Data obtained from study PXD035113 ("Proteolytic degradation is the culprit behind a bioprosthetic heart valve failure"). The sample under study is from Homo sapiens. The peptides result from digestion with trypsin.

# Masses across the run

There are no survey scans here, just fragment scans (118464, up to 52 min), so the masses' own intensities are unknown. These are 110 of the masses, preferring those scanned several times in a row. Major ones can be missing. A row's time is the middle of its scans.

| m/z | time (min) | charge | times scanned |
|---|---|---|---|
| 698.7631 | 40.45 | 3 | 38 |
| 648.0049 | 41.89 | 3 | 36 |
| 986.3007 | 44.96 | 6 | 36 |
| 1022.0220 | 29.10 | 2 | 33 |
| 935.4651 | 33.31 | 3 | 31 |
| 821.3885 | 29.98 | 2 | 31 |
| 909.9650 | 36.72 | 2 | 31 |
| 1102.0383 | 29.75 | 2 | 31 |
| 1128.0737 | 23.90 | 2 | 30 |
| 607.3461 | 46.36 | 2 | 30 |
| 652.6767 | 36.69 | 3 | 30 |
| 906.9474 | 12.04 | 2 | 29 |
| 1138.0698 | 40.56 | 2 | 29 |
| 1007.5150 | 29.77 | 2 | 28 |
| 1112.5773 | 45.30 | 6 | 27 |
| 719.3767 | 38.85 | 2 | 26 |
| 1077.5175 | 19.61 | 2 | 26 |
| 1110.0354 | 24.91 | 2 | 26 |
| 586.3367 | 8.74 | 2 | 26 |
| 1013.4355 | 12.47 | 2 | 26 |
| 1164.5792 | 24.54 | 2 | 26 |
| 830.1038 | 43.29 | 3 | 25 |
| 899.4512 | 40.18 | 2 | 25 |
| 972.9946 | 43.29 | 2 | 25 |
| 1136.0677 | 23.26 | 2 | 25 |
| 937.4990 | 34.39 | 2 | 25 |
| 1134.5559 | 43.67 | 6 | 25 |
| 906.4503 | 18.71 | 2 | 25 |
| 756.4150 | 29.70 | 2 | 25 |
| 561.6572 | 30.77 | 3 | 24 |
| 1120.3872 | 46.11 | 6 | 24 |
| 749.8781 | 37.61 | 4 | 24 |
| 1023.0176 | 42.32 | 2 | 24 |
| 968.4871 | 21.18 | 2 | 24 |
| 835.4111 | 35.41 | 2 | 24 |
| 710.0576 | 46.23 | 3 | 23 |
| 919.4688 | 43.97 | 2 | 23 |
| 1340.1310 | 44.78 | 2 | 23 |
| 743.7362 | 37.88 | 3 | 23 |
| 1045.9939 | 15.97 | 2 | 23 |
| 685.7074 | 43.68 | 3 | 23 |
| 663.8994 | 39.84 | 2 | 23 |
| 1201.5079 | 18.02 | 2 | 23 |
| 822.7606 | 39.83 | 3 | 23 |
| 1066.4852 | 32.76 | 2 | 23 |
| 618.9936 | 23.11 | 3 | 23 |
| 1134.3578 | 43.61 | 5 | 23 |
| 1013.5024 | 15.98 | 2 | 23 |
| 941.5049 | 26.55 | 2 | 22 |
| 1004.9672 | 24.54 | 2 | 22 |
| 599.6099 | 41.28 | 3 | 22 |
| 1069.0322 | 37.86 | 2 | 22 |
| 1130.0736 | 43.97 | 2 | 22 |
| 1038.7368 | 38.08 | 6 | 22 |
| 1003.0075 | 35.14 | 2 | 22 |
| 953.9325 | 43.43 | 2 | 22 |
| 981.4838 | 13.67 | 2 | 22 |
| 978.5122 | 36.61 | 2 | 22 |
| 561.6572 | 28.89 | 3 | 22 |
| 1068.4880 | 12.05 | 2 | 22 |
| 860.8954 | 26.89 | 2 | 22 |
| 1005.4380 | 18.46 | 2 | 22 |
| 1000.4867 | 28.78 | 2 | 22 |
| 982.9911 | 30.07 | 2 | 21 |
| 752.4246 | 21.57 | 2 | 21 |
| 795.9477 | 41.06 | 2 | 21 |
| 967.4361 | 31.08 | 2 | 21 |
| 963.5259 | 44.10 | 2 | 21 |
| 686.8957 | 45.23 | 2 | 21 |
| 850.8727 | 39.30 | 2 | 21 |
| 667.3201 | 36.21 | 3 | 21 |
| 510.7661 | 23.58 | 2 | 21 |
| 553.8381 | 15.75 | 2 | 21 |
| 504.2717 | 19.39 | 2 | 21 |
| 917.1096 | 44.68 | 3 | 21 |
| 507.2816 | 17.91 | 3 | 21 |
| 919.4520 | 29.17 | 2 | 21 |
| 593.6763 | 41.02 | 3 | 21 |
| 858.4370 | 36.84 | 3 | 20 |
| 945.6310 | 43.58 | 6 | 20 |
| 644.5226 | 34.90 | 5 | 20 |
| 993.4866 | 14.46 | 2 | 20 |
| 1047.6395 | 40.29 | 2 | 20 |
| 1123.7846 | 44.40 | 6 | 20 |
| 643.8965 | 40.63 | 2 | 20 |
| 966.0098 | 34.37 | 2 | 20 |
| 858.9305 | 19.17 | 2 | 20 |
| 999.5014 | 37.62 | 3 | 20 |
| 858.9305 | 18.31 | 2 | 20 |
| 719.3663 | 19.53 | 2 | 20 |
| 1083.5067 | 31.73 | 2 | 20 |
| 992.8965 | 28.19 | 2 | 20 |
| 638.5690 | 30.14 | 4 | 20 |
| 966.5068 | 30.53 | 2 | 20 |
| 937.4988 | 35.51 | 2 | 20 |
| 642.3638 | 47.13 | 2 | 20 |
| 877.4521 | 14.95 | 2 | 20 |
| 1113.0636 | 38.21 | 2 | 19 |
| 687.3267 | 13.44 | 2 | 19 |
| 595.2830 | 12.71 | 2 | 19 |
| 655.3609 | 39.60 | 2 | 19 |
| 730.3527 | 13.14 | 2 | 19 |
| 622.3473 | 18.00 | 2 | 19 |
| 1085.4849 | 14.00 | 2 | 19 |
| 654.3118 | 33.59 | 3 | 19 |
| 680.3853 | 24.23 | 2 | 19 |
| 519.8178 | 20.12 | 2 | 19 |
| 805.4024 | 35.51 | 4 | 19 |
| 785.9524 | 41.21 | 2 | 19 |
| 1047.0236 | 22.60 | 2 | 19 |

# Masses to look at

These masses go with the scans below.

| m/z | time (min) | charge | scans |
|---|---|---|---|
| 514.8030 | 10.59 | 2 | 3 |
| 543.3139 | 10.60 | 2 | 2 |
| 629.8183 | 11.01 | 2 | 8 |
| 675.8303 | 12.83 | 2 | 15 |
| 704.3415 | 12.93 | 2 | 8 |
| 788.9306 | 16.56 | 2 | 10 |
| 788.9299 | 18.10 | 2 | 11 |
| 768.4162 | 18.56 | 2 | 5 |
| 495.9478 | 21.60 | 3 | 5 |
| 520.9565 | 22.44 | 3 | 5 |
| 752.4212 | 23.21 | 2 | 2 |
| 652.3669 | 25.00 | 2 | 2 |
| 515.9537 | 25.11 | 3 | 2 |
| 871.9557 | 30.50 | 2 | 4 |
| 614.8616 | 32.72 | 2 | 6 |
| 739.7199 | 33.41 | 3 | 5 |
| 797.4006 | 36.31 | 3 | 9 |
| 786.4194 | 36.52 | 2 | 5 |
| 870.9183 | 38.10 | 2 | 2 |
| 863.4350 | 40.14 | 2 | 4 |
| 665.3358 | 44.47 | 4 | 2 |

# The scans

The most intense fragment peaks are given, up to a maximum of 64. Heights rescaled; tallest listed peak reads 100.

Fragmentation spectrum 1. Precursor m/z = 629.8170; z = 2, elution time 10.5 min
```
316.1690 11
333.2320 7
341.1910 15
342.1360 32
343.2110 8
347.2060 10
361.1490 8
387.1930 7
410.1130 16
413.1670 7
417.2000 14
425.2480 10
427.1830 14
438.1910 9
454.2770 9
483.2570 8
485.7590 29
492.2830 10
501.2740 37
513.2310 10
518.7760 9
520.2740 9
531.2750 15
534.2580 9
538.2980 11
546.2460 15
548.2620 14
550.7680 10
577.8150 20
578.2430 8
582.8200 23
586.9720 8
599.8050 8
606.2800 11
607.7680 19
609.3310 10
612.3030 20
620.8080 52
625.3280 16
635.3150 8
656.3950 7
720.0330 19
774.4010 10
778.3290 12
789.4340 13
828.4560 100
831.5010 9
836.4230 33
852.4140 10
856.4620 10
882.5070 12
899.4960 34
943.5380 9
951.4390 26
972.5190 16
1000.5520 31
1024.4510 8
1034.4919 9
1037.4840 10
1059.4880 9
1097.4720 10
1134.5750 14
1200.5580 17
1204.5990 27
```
Call: EETASSISLHGK
Conf.: fairly high
Next best: none in contention
Peak assignments:
y8 828.4560
prec-H2O++ 620.8080
y9 899.4960
y10 1000.5520
y3 341.1910
b10-H2O 1037.4840
y4 454.2770
b4-H2O 413.1670

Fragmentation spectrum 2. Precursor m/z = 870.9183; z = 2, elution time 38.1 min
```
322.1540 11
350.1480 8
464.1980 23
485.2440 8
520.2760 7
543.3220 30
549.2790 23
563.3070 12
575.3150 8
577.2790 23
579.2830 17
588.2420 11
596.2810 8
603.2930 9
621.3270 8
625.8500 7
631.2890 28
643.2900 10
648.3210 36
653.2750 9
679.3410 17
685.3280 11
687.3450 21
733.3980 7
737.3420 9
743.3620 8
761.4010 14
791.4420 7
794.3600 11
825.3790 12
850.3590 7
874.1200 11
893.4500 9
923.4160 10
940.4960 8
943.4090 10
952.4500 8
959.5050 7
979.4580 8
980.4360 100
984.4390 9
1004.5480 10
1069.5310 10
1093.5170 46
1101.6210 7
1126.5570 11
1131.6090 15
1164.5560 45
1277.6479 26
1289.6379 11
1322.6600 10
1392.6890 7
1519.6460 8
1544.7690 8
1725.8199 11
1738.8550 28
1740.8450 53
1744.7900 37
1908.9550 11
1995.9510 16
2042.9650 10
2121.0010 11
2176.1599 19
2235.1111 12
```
Call: WYNLAIGSTC[Carbamidomethyl]PW[Dioxidation]LK
Conf.: medium
Next best: none in contention
Peak assignments:
y8 980.4360
y9 1093.5170
y10 1164.5560
b5 648.3210
b5-NH3 631.2890
y11 1277.6479
b4 577.2790
a4 549.2790
b3 464.1980
y12-H2O++ 687.3450
b6 761.4010
a2 322.1540
y7 923.4160
b2 350.1480
y4 575.3150
a6 733.3980

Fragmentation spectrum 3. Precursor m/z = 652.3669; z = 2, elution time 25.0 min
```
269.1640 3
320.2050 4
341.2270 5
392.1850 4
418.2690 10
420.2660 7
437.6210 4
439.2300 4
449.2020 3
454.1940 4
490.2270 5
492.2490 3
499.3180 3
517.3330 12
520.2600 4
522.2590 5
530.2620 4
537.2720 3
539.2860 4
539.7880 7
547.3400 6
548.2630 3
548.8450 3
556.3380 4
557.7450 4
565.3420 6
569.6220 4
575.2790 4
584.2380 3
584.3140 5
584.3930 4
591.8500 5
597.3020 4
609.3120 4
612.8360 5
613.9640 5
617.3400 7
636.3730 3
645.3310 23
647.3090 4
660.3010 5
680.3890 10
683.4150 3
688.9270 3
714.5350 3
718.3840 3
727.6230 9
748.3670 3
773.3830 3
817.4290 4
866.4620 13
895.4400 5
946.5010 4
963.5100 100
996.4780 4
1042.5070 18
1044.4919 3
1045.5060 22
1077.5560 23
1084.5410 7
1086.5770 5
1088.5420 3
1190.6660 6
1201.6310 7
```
Call: LLNPGEYVVTAK
Conf.: high
Next best: none in contention
Peak assignments:
y9 963.5100
y10 1077.5560
y8 866.4620
y5 517.3330
y6 680.3890
y4 418.2690
b4-H2O 420.2660
b10 1086.5770
y10++ 539.2860
y9-NH3 946.5010
y5-H2O 499.3180
int GEYV 449.2020

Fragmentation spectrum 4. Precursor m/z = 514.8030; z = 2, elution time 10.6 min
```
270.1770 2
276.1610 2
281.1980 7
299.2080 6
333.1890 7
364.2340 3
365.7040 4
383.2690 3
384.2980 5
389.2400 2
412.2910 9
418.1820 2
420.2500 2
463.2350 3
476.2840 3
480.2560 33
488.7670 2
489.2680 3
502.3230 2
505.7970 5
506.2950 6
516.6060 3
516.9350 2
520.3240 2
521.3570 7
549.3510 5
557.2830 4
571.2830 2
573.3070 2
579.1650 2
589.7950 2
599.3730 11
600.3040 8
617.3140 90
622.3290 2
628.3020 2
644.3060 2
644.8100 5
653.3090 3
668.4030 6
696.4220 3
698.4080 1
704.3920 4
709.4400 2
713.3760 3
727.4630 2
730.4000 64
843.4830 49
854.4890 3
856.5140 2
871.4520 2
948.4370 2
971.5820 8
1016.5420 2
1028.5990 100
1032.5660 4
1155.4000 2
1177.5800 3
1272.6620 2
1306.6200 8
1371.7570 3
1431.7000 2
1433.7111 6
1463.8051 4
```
Call: GKIIHFGTR
Conf.: high
Next best: none in contention
Peak assignments:
prec 1028.5990
y5 617.3140
y6 730.4000
y7 843.4830
y4 480.2560
b4 412.2910
y8 971.5820
y3 333.1890
b3-H2O 281.1980
a5 521.3570
prec-NH3++ 506.2950
b3 299.2080
b5 549.3510
a4 384.2980
prec-H2O++ 505.7970
y6++ 365.7040
y4-NH3 463.2350
int IIH 364.2340
y6-NH3 713.3760
b8 854.4890
b6 696.4220

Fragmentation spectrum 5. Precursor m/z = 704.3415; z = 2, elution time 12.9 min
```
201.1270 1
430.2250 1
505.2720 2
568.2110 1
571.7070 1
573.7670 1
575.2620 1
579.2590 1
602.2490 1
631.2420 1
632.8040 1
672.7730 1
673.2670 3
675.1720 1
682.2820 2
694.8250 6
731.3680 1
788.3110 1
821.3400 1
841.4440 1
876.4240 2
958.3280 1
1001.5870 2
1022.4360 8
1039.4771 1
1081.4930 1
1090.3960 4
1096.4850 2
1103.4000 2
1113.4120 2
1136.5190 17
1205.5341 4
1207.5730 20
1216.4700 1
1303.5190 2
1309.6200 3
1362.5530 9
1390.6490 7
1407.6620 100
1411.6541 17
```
Call: SLAPYAQD[Carbamidomethyl]TQEK
Conf.: very low
Next best: none in contention
Peak assignments:
y10 1207.5730
y9 1136.5190
y8-NH3 1022.4360
y4 505.2720
y7 876.4240
b7 731.3680
b2 201.1270
y8 1039.4771

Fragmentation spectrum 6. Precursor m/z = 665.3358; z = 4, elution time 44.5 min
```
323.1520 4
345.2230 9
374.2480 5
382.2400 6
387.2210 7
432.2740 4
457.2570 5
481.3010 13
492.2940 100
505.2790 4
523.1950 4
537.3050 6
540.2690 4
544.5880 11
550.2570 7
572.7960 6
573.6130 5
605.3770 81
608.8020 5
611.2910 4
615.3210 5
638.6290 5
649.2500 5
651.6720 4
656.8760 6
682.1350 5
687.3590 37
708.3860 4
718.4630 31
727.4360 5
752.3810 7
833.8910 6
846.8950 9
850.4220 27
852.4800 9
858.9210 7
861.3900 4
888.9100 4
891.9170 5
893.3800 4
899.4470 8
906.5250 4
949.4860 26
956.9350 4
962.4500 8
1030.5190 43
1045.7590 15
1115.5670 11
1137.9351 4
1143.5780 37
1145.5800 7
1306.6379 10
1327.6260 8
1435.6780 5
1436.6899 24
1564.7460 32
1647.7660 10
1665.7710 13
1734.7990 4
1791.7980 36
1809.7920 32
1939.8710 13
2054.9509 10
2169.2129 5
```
Call: VDRPFHFMIYEETSGMLLFLGR
Conf.: high
Next best: none in contention
Peak assignments:
y4 492.2940
y5 605.3770
b9 1143.5780
b15-H2O 1791.7980
b12 1564.7460
b15 1809.7920
y6 718.4630
b13 1665.7710
b10 1306.6379
b13-H2O 1647.7660
y3 345.2230
b7 899.4470
b6 752.3810
b11 1435.6780
b5 615.3210
y8 906.5250
b14-H2O 1734.7990

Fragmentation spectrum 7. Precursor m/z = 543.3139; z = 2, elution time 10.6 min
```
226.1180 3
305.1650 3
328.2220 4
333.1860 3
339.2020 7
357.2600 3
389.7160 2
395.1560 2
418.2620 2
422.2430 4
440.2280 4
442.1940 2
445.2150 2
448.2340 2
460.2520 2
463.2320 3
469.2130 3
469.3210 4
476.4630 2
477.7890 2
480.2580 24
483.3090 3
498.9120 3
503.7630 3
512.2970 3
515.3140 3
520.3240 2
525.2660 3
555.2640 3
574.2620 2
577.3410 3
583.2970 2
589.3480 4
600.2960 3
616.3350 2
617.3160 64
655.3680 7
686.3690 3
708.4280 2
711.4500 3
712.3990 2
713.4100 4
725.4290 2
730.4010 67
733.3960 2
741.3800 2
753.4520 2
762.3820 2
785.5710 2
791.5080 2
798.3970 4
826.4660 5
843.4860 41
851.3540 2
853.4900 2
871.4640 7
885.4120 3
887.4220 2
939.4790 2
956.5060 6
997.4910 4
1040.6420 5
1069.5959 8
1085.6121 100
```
Call: GK[Carbamidomethyl]IIHFGTR
Conf.: low
Next best: [Carbamidomethyl]-GKIIHFGTR, very low
Too few site-determining ions to place the modification firmly.
Peak assignments, taking the likeliest candidate:
y6 730.4010
y5 617.3160
y7 843.4860
y4 480.2580
b3-NH3 339.2020
y7-NH3 826.4660
y7++ 422.2430
b5-NH3 589.3480
b4 469.3210
b2-NH3 226.1180
y3 333.1860
y4-NH3 463.2320
y5-NH3 600.2960
b6 753.4520
y6-H2O 712.3990

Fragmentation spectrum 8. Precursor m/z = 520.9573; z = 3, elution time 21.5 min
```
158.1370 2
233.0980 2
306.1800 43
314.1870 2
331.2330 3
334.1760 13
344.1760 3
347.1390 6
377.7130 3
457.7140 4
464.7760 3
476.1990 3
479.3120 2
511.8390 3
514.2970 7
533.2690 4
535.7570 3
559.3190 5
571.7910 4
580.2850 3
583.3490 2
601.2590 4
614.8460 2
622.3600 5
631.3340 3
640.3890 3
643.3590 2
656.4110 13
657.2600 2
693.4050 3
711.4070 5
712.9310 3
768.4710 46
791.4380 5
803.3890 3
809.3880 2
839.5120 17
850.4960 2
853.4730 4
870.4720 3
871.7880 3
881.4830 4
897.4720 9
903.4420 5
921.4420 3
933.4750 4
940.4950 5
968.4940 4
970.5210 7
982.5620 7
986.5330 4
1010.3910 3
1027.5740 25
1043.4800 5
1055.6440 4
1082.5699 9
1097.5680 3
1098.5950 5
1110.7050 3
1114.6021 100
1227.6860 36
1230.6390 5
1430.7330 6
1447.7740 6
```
Call: no peptide assigned

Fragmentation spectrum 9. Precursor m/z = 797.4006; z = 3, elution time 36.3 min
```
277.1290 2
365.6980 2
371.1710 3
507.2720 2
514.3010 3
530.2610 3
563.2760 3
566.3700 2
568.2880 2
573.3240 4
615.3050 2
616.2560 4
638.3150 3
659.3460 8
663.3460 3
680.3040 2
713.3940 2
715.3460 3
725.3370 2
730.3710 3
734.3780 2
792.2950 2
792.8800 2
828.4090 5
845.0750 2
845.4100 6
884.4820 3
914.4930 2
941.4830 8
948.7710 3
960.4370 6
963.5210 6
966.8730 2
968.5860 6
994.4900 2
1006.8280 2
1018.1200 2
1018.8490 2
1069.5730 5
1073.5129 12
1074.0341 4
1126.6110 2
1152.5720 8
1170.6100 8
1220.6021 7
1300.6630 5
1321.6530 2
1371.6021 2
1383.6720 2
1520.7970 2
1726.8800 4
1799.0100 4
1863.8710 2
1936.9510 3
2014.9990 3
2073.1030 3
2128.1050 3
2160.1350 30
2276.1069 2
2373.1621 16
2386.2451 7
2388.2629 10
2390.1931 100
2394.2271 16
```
Call: DKDQEVLLQTFLDDASPGDKR
Conf.: high
Next best: none in contention
Peak assignments:
prec 2390.1931
y10 1073.5129
y6 659.3460
b10 1170.6100
b8 941.4830
b10-H2O 1152.5720
y11 1220.6021
y9 960.4370
y8 845.4100
b7 828.4090
b11-NH3 1300.6630
b9 1069.5730
y19++ 1074.0341
b5 616.2560
y7 730.3710
y18-NH3 2014.9990
y12 1321.6530
y7++ 365.6980

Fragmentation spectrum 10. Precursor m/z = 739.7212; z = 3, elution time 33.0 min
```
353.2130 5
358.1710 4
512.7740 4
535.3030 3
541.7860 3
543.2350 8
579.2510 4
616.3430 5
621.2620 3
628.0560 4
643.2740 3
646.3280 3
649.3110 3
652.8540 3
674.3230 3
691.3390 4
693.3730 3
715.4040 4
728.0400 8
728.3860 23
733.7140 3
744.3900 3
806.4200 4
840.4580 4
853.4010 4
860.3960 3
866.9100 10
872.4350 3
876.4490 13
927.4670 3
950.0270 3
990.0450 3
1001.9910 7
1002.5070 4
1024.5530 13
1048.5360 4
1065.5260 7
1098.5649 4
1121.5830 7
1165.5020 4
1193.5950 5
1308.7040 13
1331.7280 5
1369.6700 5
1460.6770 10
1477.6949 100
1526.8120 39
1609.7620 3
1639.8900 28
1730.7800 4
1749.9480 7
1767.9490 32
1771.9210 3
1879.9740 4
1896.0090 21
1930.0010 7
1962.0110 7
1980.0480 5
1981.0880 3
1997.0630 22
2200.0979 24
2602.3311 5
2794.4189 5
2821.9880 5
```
Call: GYTQQLAFRQPSSAFAAFVK
Conf.: fairly high
Next best: none in contention
Peak assignments:
y14 1526.8120
y16 1767.9490
y15 1639.8900
y13++ 728.3860
y18 1997.0630
y17 1896.0090
y12 1308.7040
y10 1024.5530
y16-H2O 1749.9480
b10 1193.5950
y18-NH3 1980.0480
y10++ 512.7740
int TQQ 358.1710
b6 691.3390
y8 840.4580
prec-H2O+++ 733.7140

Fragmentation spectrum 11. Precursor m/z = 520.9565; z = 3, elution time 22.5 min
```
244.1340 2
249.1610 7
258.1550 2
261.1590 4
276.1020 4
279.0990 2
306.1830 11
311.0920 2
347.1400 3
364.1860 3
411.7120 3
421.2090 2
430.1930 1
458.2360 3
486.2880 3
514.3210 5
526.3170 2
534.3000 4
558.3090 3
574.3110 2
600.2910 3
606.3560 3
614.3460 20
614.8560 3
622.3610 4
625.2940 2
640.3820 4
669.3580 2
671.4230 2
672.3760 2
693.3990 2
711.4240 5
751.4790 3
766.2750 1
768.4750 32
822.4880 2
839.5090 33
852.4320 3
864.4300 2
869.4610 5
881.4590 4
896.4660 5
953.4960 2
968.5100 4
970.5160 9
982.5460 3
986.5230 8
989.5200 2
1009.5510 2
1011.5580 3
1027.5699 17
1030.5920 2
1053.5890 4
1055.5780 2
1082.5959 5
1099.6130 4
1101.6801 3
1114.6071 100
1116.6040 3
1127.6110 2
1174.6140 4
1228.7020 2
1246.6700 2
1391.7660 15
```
Call: [Carbamidomethyl]-IYISGMAPRPSLAK
Conf.: very low
Next best: none in contention
Peak assignments:
y11 1114.6071
y8 839.5090
y7 768.4750
y12++ 614.3460
y10 1027.5699
a2 306.1830
y5-H2O++ 249.1610
b4 534.3000
int SGM 276.1020
int YIS 364.1860
int SGMA 347.1400
y8-NH3 822.4880
int YISG 421.2090
y6 671.4230
y10-H2O 1009.5510

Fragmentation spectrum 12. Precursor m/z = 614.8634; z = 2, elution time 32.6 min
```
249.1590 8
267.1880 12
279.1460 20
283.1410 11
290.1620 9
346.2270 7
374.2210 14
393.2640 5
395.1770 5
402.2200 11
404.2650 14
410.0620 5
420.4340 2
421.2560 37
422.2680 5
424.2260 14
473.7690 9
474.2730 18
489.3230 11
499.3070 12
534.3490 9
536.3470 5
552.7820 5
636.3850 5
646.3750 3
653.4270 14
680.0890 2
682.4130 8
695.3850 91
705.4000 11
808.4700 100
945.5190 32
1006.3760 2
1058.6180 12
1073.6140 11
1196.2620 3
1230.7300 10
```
Call: GLLHIFYIPR
Conf.: fairly high
Next best: none in contention
Peak assignments:
y6 808.4700
y5 695.3850
b4 421.2560
y7 945.5190
int IFY 424.2260
y8 1058.6180
b5 534.3490

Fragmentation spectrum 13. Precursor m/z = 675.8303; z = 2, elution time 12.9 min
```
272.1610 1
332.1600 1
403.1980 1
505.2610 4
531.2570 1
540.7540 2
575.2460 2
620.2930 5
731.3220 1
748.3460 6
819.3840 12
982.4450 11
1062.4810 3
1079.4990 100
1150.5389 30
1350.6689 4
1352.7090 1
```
Call: SLAPYAQDTQEK
Conf.: high
Next best: none in contention
Peak assignments:
y9 1079.4990
y10 1150.5389
y7 819.3840
y8 982.4450
y6 748.3460
y5 620.2930
y4 505.2610
y9-NH3 1062.4810
int PYAQD 575.2460
y6-NH3 731.3220
int APY 332.1600
int APYA 403.1980
b3 272.1610

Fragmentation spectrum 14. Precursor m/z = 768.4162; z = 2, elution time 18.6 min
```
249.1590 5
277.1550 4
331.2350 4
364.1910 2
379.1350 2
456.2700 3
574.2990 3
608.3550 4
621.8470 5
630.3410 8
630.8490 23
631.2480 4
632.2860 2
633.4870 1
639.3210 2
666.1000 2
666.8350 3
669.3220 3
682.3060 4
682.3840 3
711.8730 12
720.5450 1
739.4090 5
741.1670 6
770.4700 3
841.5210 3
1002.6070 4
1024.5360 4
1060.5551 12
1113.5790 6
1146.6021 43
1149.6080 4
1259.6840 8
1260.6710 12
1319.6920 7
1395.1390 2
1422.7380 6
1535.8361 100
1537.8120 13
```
Call: IYISGM[Oxidation]AP[Oxidation]RPSLAK
Conf.: very low
Next best: IYISGM[Oxidation]APRP[Oxidation]SLAK, very low
Too few site-determining ions to place the modification firmly.
Peak assignments, taking the likeliest candidate:
prec 1535.8361
y11 1146.6021
y13++ 711.8730
y12++ 630.3410
y12 1259.6840
y13 1422.7380
a2 249.1590
b2 277.1550
y3 331.2350

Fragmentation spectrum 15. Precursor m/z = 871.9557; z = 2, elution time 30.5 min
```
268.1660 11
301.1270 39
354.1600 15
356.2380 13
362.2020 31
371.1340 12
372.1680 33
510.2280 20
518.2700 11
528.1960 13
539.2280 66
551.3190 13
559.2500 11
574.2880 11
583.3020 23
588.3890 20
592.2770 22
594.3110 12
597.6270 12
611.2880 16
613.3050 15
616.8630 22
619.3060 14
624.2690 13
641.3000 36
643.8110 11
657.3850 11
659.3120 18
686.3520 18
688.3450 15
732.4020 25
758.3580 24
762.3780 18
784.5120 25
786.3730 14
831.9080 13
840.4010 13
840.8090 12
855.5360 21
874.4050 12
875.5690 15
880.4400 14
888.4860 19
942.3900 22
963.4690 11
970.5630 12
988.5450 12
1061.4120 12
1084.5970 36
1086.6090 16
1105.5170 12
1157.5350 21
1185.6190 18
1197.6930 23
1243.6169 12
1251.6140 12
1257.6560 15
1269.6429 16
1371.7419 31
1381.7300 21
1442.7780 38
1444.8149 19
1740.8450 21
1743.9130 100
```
Call: NWASSINDAPVLISQK
Conf.: fairly high
Next best: none in contention
Peak assignments:
b2 301.1270
y14 1442.7780
b6-H2O 641.3000
y10 1084.5970
b3 372.1680
y13 1371.7419
y3 362.2020
y11 1197.6930
b9-NH3 942.3900
b13 1381.7300
y8 855.5360
b6 659.3120
b3-H2O 354.1600
y9 970.5630
b12-NH3 1251.6140
int APV 268.1660

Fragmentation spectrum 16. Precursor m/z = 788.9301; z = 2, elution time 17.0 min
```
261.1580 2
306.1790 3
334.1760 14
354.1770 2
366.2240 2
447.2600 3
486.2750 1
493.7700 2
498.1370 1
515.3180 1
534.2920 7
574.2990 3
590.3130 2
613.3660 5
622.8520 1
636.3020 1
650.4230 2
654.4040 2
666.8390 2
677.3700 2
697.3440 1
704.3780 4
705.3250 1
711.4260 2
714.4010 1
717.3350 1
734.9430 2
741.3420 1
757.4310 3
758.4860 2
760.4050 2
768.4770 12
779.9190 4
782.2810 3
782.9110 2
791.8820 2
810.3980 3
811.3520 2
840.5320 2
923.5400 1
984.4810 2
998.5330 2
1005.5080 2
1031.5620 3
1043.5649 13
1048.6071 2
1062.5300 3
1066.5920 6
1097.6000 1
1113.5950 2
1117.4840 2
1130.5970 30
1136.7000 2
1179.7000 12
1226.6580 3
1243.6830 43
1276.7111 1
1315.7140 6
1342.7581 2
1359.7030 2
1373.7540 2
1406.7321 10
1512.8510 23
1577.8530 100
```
Call: [Carbamidomethyl]-IYISGM[Oxidation]APRPSLAK
Conf.: medium
Next best: none in contention
Peak assignments:
y12 1243.6830
y11 1130.5970
b2 334.1760
y10 1043.5649
y7 768.4770
y13 1406.7321
b4 534.2920
y11-CH4SO 1066.5920
prec-H2O++ 779.9190
a2 306.1790
b3 447.2600
y12-NH3 1226.6580
b9 1062.5300
y9++ 493.7700
b12 1359.7030
y5 515.3180

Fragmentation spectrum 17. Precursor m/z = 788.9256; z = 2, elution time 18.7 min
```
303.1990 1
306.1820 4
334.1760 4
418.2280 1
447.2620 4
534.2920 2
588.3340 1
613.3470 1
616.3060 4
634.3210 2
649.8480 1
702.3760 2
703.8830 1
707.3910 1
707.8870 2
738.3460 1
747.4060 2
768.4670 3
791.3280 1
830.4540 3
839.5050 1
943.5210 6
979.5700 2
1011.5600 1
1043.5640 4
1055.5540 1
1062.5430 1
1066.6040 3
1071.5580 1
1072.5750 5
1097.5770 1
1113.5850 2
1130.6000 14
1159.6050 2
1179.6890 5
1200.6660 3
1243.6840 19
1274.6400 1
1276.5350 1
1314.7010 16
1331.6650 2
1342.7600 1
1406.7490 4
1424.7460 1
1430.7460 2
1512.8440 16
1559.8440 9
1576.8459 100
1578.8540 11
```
Call: [Carbamidomethyl]-IYISGM[Oxidation]APRPSLAK
Conf.: fairly high
Next best: none in contention
Peak assignments:
prec 1576.8459
y12 1243.6840
y11 1130.6000
y12-CH4SO 1179.6890
y10 1043.5640
b3 447.2620
a2 306.1820
y13 1406.7490
b2 334.1760
y7 768.4670
y11-CH4SO 1066.6040
b13 1430.7460
b4 534.2920
y11-NH3 1113.5850
b10 1159.6050
y10-CH4SO 979.5700
b6 738.3460
b9 1062.5430
y12-H2O++ 613.3470
y13++ 703.8830
y8 839.5050

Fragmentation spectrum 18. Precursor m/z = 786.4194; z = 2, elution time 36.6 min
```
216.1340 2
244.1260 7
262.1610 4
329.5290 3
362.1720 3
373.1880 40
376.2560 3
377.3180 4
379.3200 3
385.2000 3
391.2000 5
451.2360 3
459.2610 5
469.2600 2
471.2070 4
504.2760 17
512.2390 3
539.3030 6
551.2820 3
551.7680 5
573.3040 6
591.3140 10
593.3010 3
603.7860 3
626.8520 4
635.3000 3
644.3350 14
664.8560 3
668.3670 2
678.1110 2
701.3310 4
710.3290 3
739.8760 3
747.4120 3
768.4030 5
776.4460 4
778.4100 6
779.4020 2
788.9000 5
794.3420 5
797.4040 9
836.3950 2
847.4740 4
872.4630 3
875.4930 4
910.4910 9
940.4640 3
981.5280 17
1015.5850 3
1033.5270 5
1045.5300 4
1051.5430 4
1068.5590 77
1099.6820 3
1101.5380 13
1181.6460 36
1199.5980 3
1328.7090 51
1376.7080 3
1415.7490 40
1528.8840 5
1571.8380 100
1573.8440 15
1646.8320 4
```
Call: [Carbamidomethyl]-VSFLSALEEYTKK
Conf.: medium
Next best: none in contention
Peak assignments:
prec 1571.8380
y9 1068.5590
y11 1328.7090
b3-H2O 373.1880
y12 1415.7490
y10 1181.6460
y8 981.5280
b4 504.2760
b6-H2O 644.3350
b5 591.3140
y7 910.4910
y6 797.4040
b2 244.1260
b5-H2O 573.3040
b3 391.2000
b9 1033.5270
y9-NH3 1051.5430
y3 376.2560
y11++ 664.8560
y5 668.3670
a2 216.1340
y6-H2O 779.4020

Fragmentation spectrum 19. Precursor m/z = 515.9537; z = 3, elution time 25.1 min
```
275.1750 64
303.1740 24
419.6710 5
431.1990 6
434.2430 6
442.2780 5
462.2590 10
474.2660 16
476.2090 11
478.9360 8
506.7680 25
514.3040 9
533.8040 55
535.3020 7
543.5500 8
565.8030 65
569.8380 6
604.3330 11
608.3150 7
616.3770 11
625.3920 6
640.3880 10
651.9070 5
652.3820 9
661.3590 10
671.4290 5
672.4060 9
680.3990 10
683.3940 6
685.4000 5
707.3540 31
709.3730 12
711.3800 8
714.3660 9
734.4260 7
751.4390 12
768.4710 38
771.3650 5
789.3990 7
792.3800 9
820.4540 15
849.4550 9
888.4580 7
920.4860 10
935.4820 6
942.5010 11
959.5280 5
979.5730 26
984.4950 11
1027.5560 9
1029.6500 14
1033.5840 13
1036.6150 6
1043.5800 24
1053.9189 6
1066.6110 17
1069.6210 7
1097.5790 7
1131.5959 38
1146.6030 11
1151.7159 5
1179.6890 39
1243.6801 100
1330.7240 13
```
Compared with scan 17, this peptide measures about 31.00 Da lighter. Shared peaks include scan 17's y7, y10 and y12. Moved by the same mass: scan 17's b2 to 303.1740, b6 to 707.3540.
Call: [Delta:H(2)C(2)]-IYISGM[Oxidation]APRPSLAK
Conf.: medium
Next best: none in contention
Peak assignments:
y12 1243.6801
y11++ 565.8030
a2 275.1750
y11-CH4SO++ 533.8040
y12-CH4SO 1179.6890
y7 768.4710
b6 707.3540
y10-CH4SO 979.5730
y10 1043.5800
b2 303.1740
y11-CH4SO 1066.6110
y7-NH3 751.4390
b11++ 608.3150
y6 671.4290

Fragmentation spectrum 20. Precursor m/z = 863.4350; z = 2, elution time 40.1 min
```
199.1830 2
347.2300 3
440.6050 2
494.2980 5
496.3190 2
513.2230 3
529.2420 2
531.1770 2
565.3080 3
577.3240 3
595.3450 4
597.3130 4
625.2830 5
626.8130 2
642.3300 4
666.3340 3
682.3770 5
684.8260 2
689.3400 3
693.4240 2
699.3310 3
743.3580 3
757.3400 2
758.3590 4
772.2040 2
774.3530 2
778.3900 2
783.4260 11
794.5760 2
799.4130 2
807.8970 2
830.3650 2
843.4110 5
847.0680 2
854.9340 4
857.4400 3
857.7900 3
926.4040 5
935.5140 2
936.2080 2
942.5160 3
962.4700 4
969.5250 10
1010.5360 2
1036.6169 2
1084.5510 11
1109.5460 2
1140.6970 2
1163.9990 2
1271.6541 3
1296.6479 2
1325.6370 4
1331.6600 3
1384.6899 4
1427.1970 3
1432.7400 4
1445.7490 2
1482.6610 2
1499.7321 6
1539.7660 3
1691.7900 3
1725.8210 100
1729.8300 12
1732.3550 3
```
Call: LLDNWDSVTSTFSKL
Conf.: high
Next best: none in contention
Peak assignments:
y7 783.4260
y10 1084.5510
y9 969.5250
y6 682.3770
y4 494.2980
y5 595.3450
b5 642.3300
y3 347.2300
a2 199.1830
int LDNW 529.2420
y11-H2O++ 626.8130

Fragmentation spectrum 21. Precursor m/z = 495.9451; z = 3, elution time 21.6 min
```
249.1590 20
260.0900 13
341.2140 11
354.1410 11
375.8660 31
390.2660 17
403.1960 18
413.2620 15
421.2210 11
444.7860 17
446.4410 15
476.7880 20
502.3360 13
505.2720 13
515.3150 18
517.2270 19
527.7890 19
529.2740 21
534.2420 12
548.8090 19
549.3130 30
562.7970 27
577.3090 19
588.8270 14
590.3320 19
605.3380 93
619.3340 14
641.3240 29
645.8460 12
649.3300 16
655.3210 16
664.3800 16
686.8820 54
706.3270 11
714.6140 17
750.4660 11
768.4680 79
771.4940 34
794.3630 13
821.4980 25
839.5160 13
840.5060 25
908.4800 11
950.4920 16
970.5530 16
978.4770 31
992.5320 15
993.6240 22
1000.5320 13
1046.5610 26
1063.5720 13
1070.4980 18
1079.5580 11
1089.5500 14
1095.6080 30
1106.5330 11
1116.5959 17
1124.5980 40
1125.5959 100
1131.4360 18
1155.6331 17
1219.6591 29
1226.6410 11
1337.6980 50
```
Call: IYIS[Dehydrated]GMAPRPSLAK
Conf.: fairly high
Next best: none in contention
Peak assignments:
y12++ 605.3380
y7 768.4680
y13++ 686.8820
y8-H2O 821.4980
a2 249.1590
y11++ 548.8090
int YIS[Dehydrated]G 403.1960
y5 515.3150
y9 970.5530
y8 839.5160
y11-NH3 1079.5580
y7-H2O 750.4660

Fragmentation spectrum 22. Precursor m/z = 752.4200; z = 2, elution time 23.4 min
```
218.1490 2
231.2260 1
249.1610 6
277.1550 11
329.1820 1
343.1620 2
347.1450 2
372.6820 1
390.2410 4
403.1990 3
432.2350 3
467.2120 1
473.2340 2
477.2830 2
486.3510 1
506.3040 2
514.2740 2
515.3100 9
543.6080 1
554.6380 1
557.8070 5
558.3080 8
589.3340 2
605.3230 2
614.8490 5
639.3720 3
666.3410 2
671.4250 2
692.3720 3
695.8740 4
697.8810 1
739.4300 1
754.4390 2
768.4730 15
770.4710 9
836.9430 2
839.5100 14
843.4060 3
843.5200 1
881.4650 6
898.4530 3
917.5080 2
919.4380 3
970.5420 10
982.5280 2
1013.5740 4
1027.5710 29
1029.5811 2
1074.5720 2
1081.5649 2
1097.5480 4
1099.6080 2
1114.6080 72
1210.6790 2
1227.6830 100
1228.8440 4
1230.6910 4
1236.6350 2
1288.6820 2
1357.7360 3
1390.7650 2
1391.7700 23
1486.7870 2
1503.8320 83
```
Relative to scan 21, the neutral mass is about 18.01 Da heavier. The peaks in common include scan 21's y5, y7, y8 and y9. Shifted by that mass, divided by the ion's charge: scan 21's y11++ to 557.8070, y13++ to 695.8740.
Call: IYISGMAPRPSLAK
Conf.: high
Next best: none in contention
Peak assignments:
y12 1227.6830
prec 1503.8320
y11 1114.6080
y10 1027.5710
y7 768.4730
y8 839.5100
b2 277.1550
y9 970.5420
y5 515.3100
a2 249.1610
y11++ 557.8070
b3 390.2410
y13++ 695.8740
b13 1357.7360
y13 1390.7650
y12-NH3 1210.6790
y6 671.4250
y2 218.1490

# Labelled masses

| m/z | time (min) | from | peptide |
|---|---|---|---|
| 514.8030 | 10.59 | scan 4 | GKIIHFGTR |
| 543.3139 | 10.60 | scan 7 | GK[Carbamidomethyl]IIHFGTR (only a guess) |
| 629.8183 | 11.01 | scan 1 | EETASSISLHGK |
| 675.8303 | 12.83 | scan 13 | SLAPYAQDTQEK |
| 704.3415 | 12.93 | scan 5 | SLAPYAQD[Carbamidomethyl]TQEK (only a guess) |
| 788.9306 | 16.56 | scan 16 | [Carbamidomethyl]-IYISGM[Oxidation]APRPSLAK (uncertain) |
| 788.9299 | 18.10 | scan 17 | [Carbamidomethyl]-IYISGM[Oxidation]APRPSLAK |
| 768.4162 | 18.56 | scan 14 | IYISGM[Oxidation]AP[Oxidation]RPSLAK (only a guess) |
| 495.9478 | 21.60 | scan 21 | IYIS[Dehydrated]GMAPRPSLAK |
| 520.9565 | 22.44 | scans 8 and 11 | [Carbamidomethyl]-IYISGMAPRPSLAK (only a guess) |
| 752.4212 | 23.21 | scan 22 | IYISGMAPRPSLAK |
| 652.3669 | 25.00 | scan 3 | LLNPGEYVVTAK |
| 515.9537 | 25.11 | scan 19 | [Delta:H(2)C(2)]-IYISGM[Oxidation]APRPSLAK (uncertain) |
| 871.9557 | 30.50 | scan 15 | NWASSINDAPVLISQK |
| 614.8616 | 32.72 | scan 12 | GLLHIFYIPR |
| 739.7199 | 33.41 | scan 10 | GYTQQLAFRQPSSAFAAFVK |
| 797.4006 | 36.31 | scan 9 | DKDQEVLLQTFLDDASPGDKR |
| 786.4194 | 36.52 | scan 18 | [Carbamidomethyl]-VSFLSALEEYTKK (uncertain) |
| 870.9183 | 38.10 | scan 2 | WYNLAIGSTC[Carbamidomethyl]PW[Dioxidation]LK (uncertain) |
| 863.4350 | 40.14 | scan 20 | LLDNWDSVTSTFSKL |
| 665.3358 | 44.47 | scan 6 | VDRPFHFMIYEETSGMLLFLGR |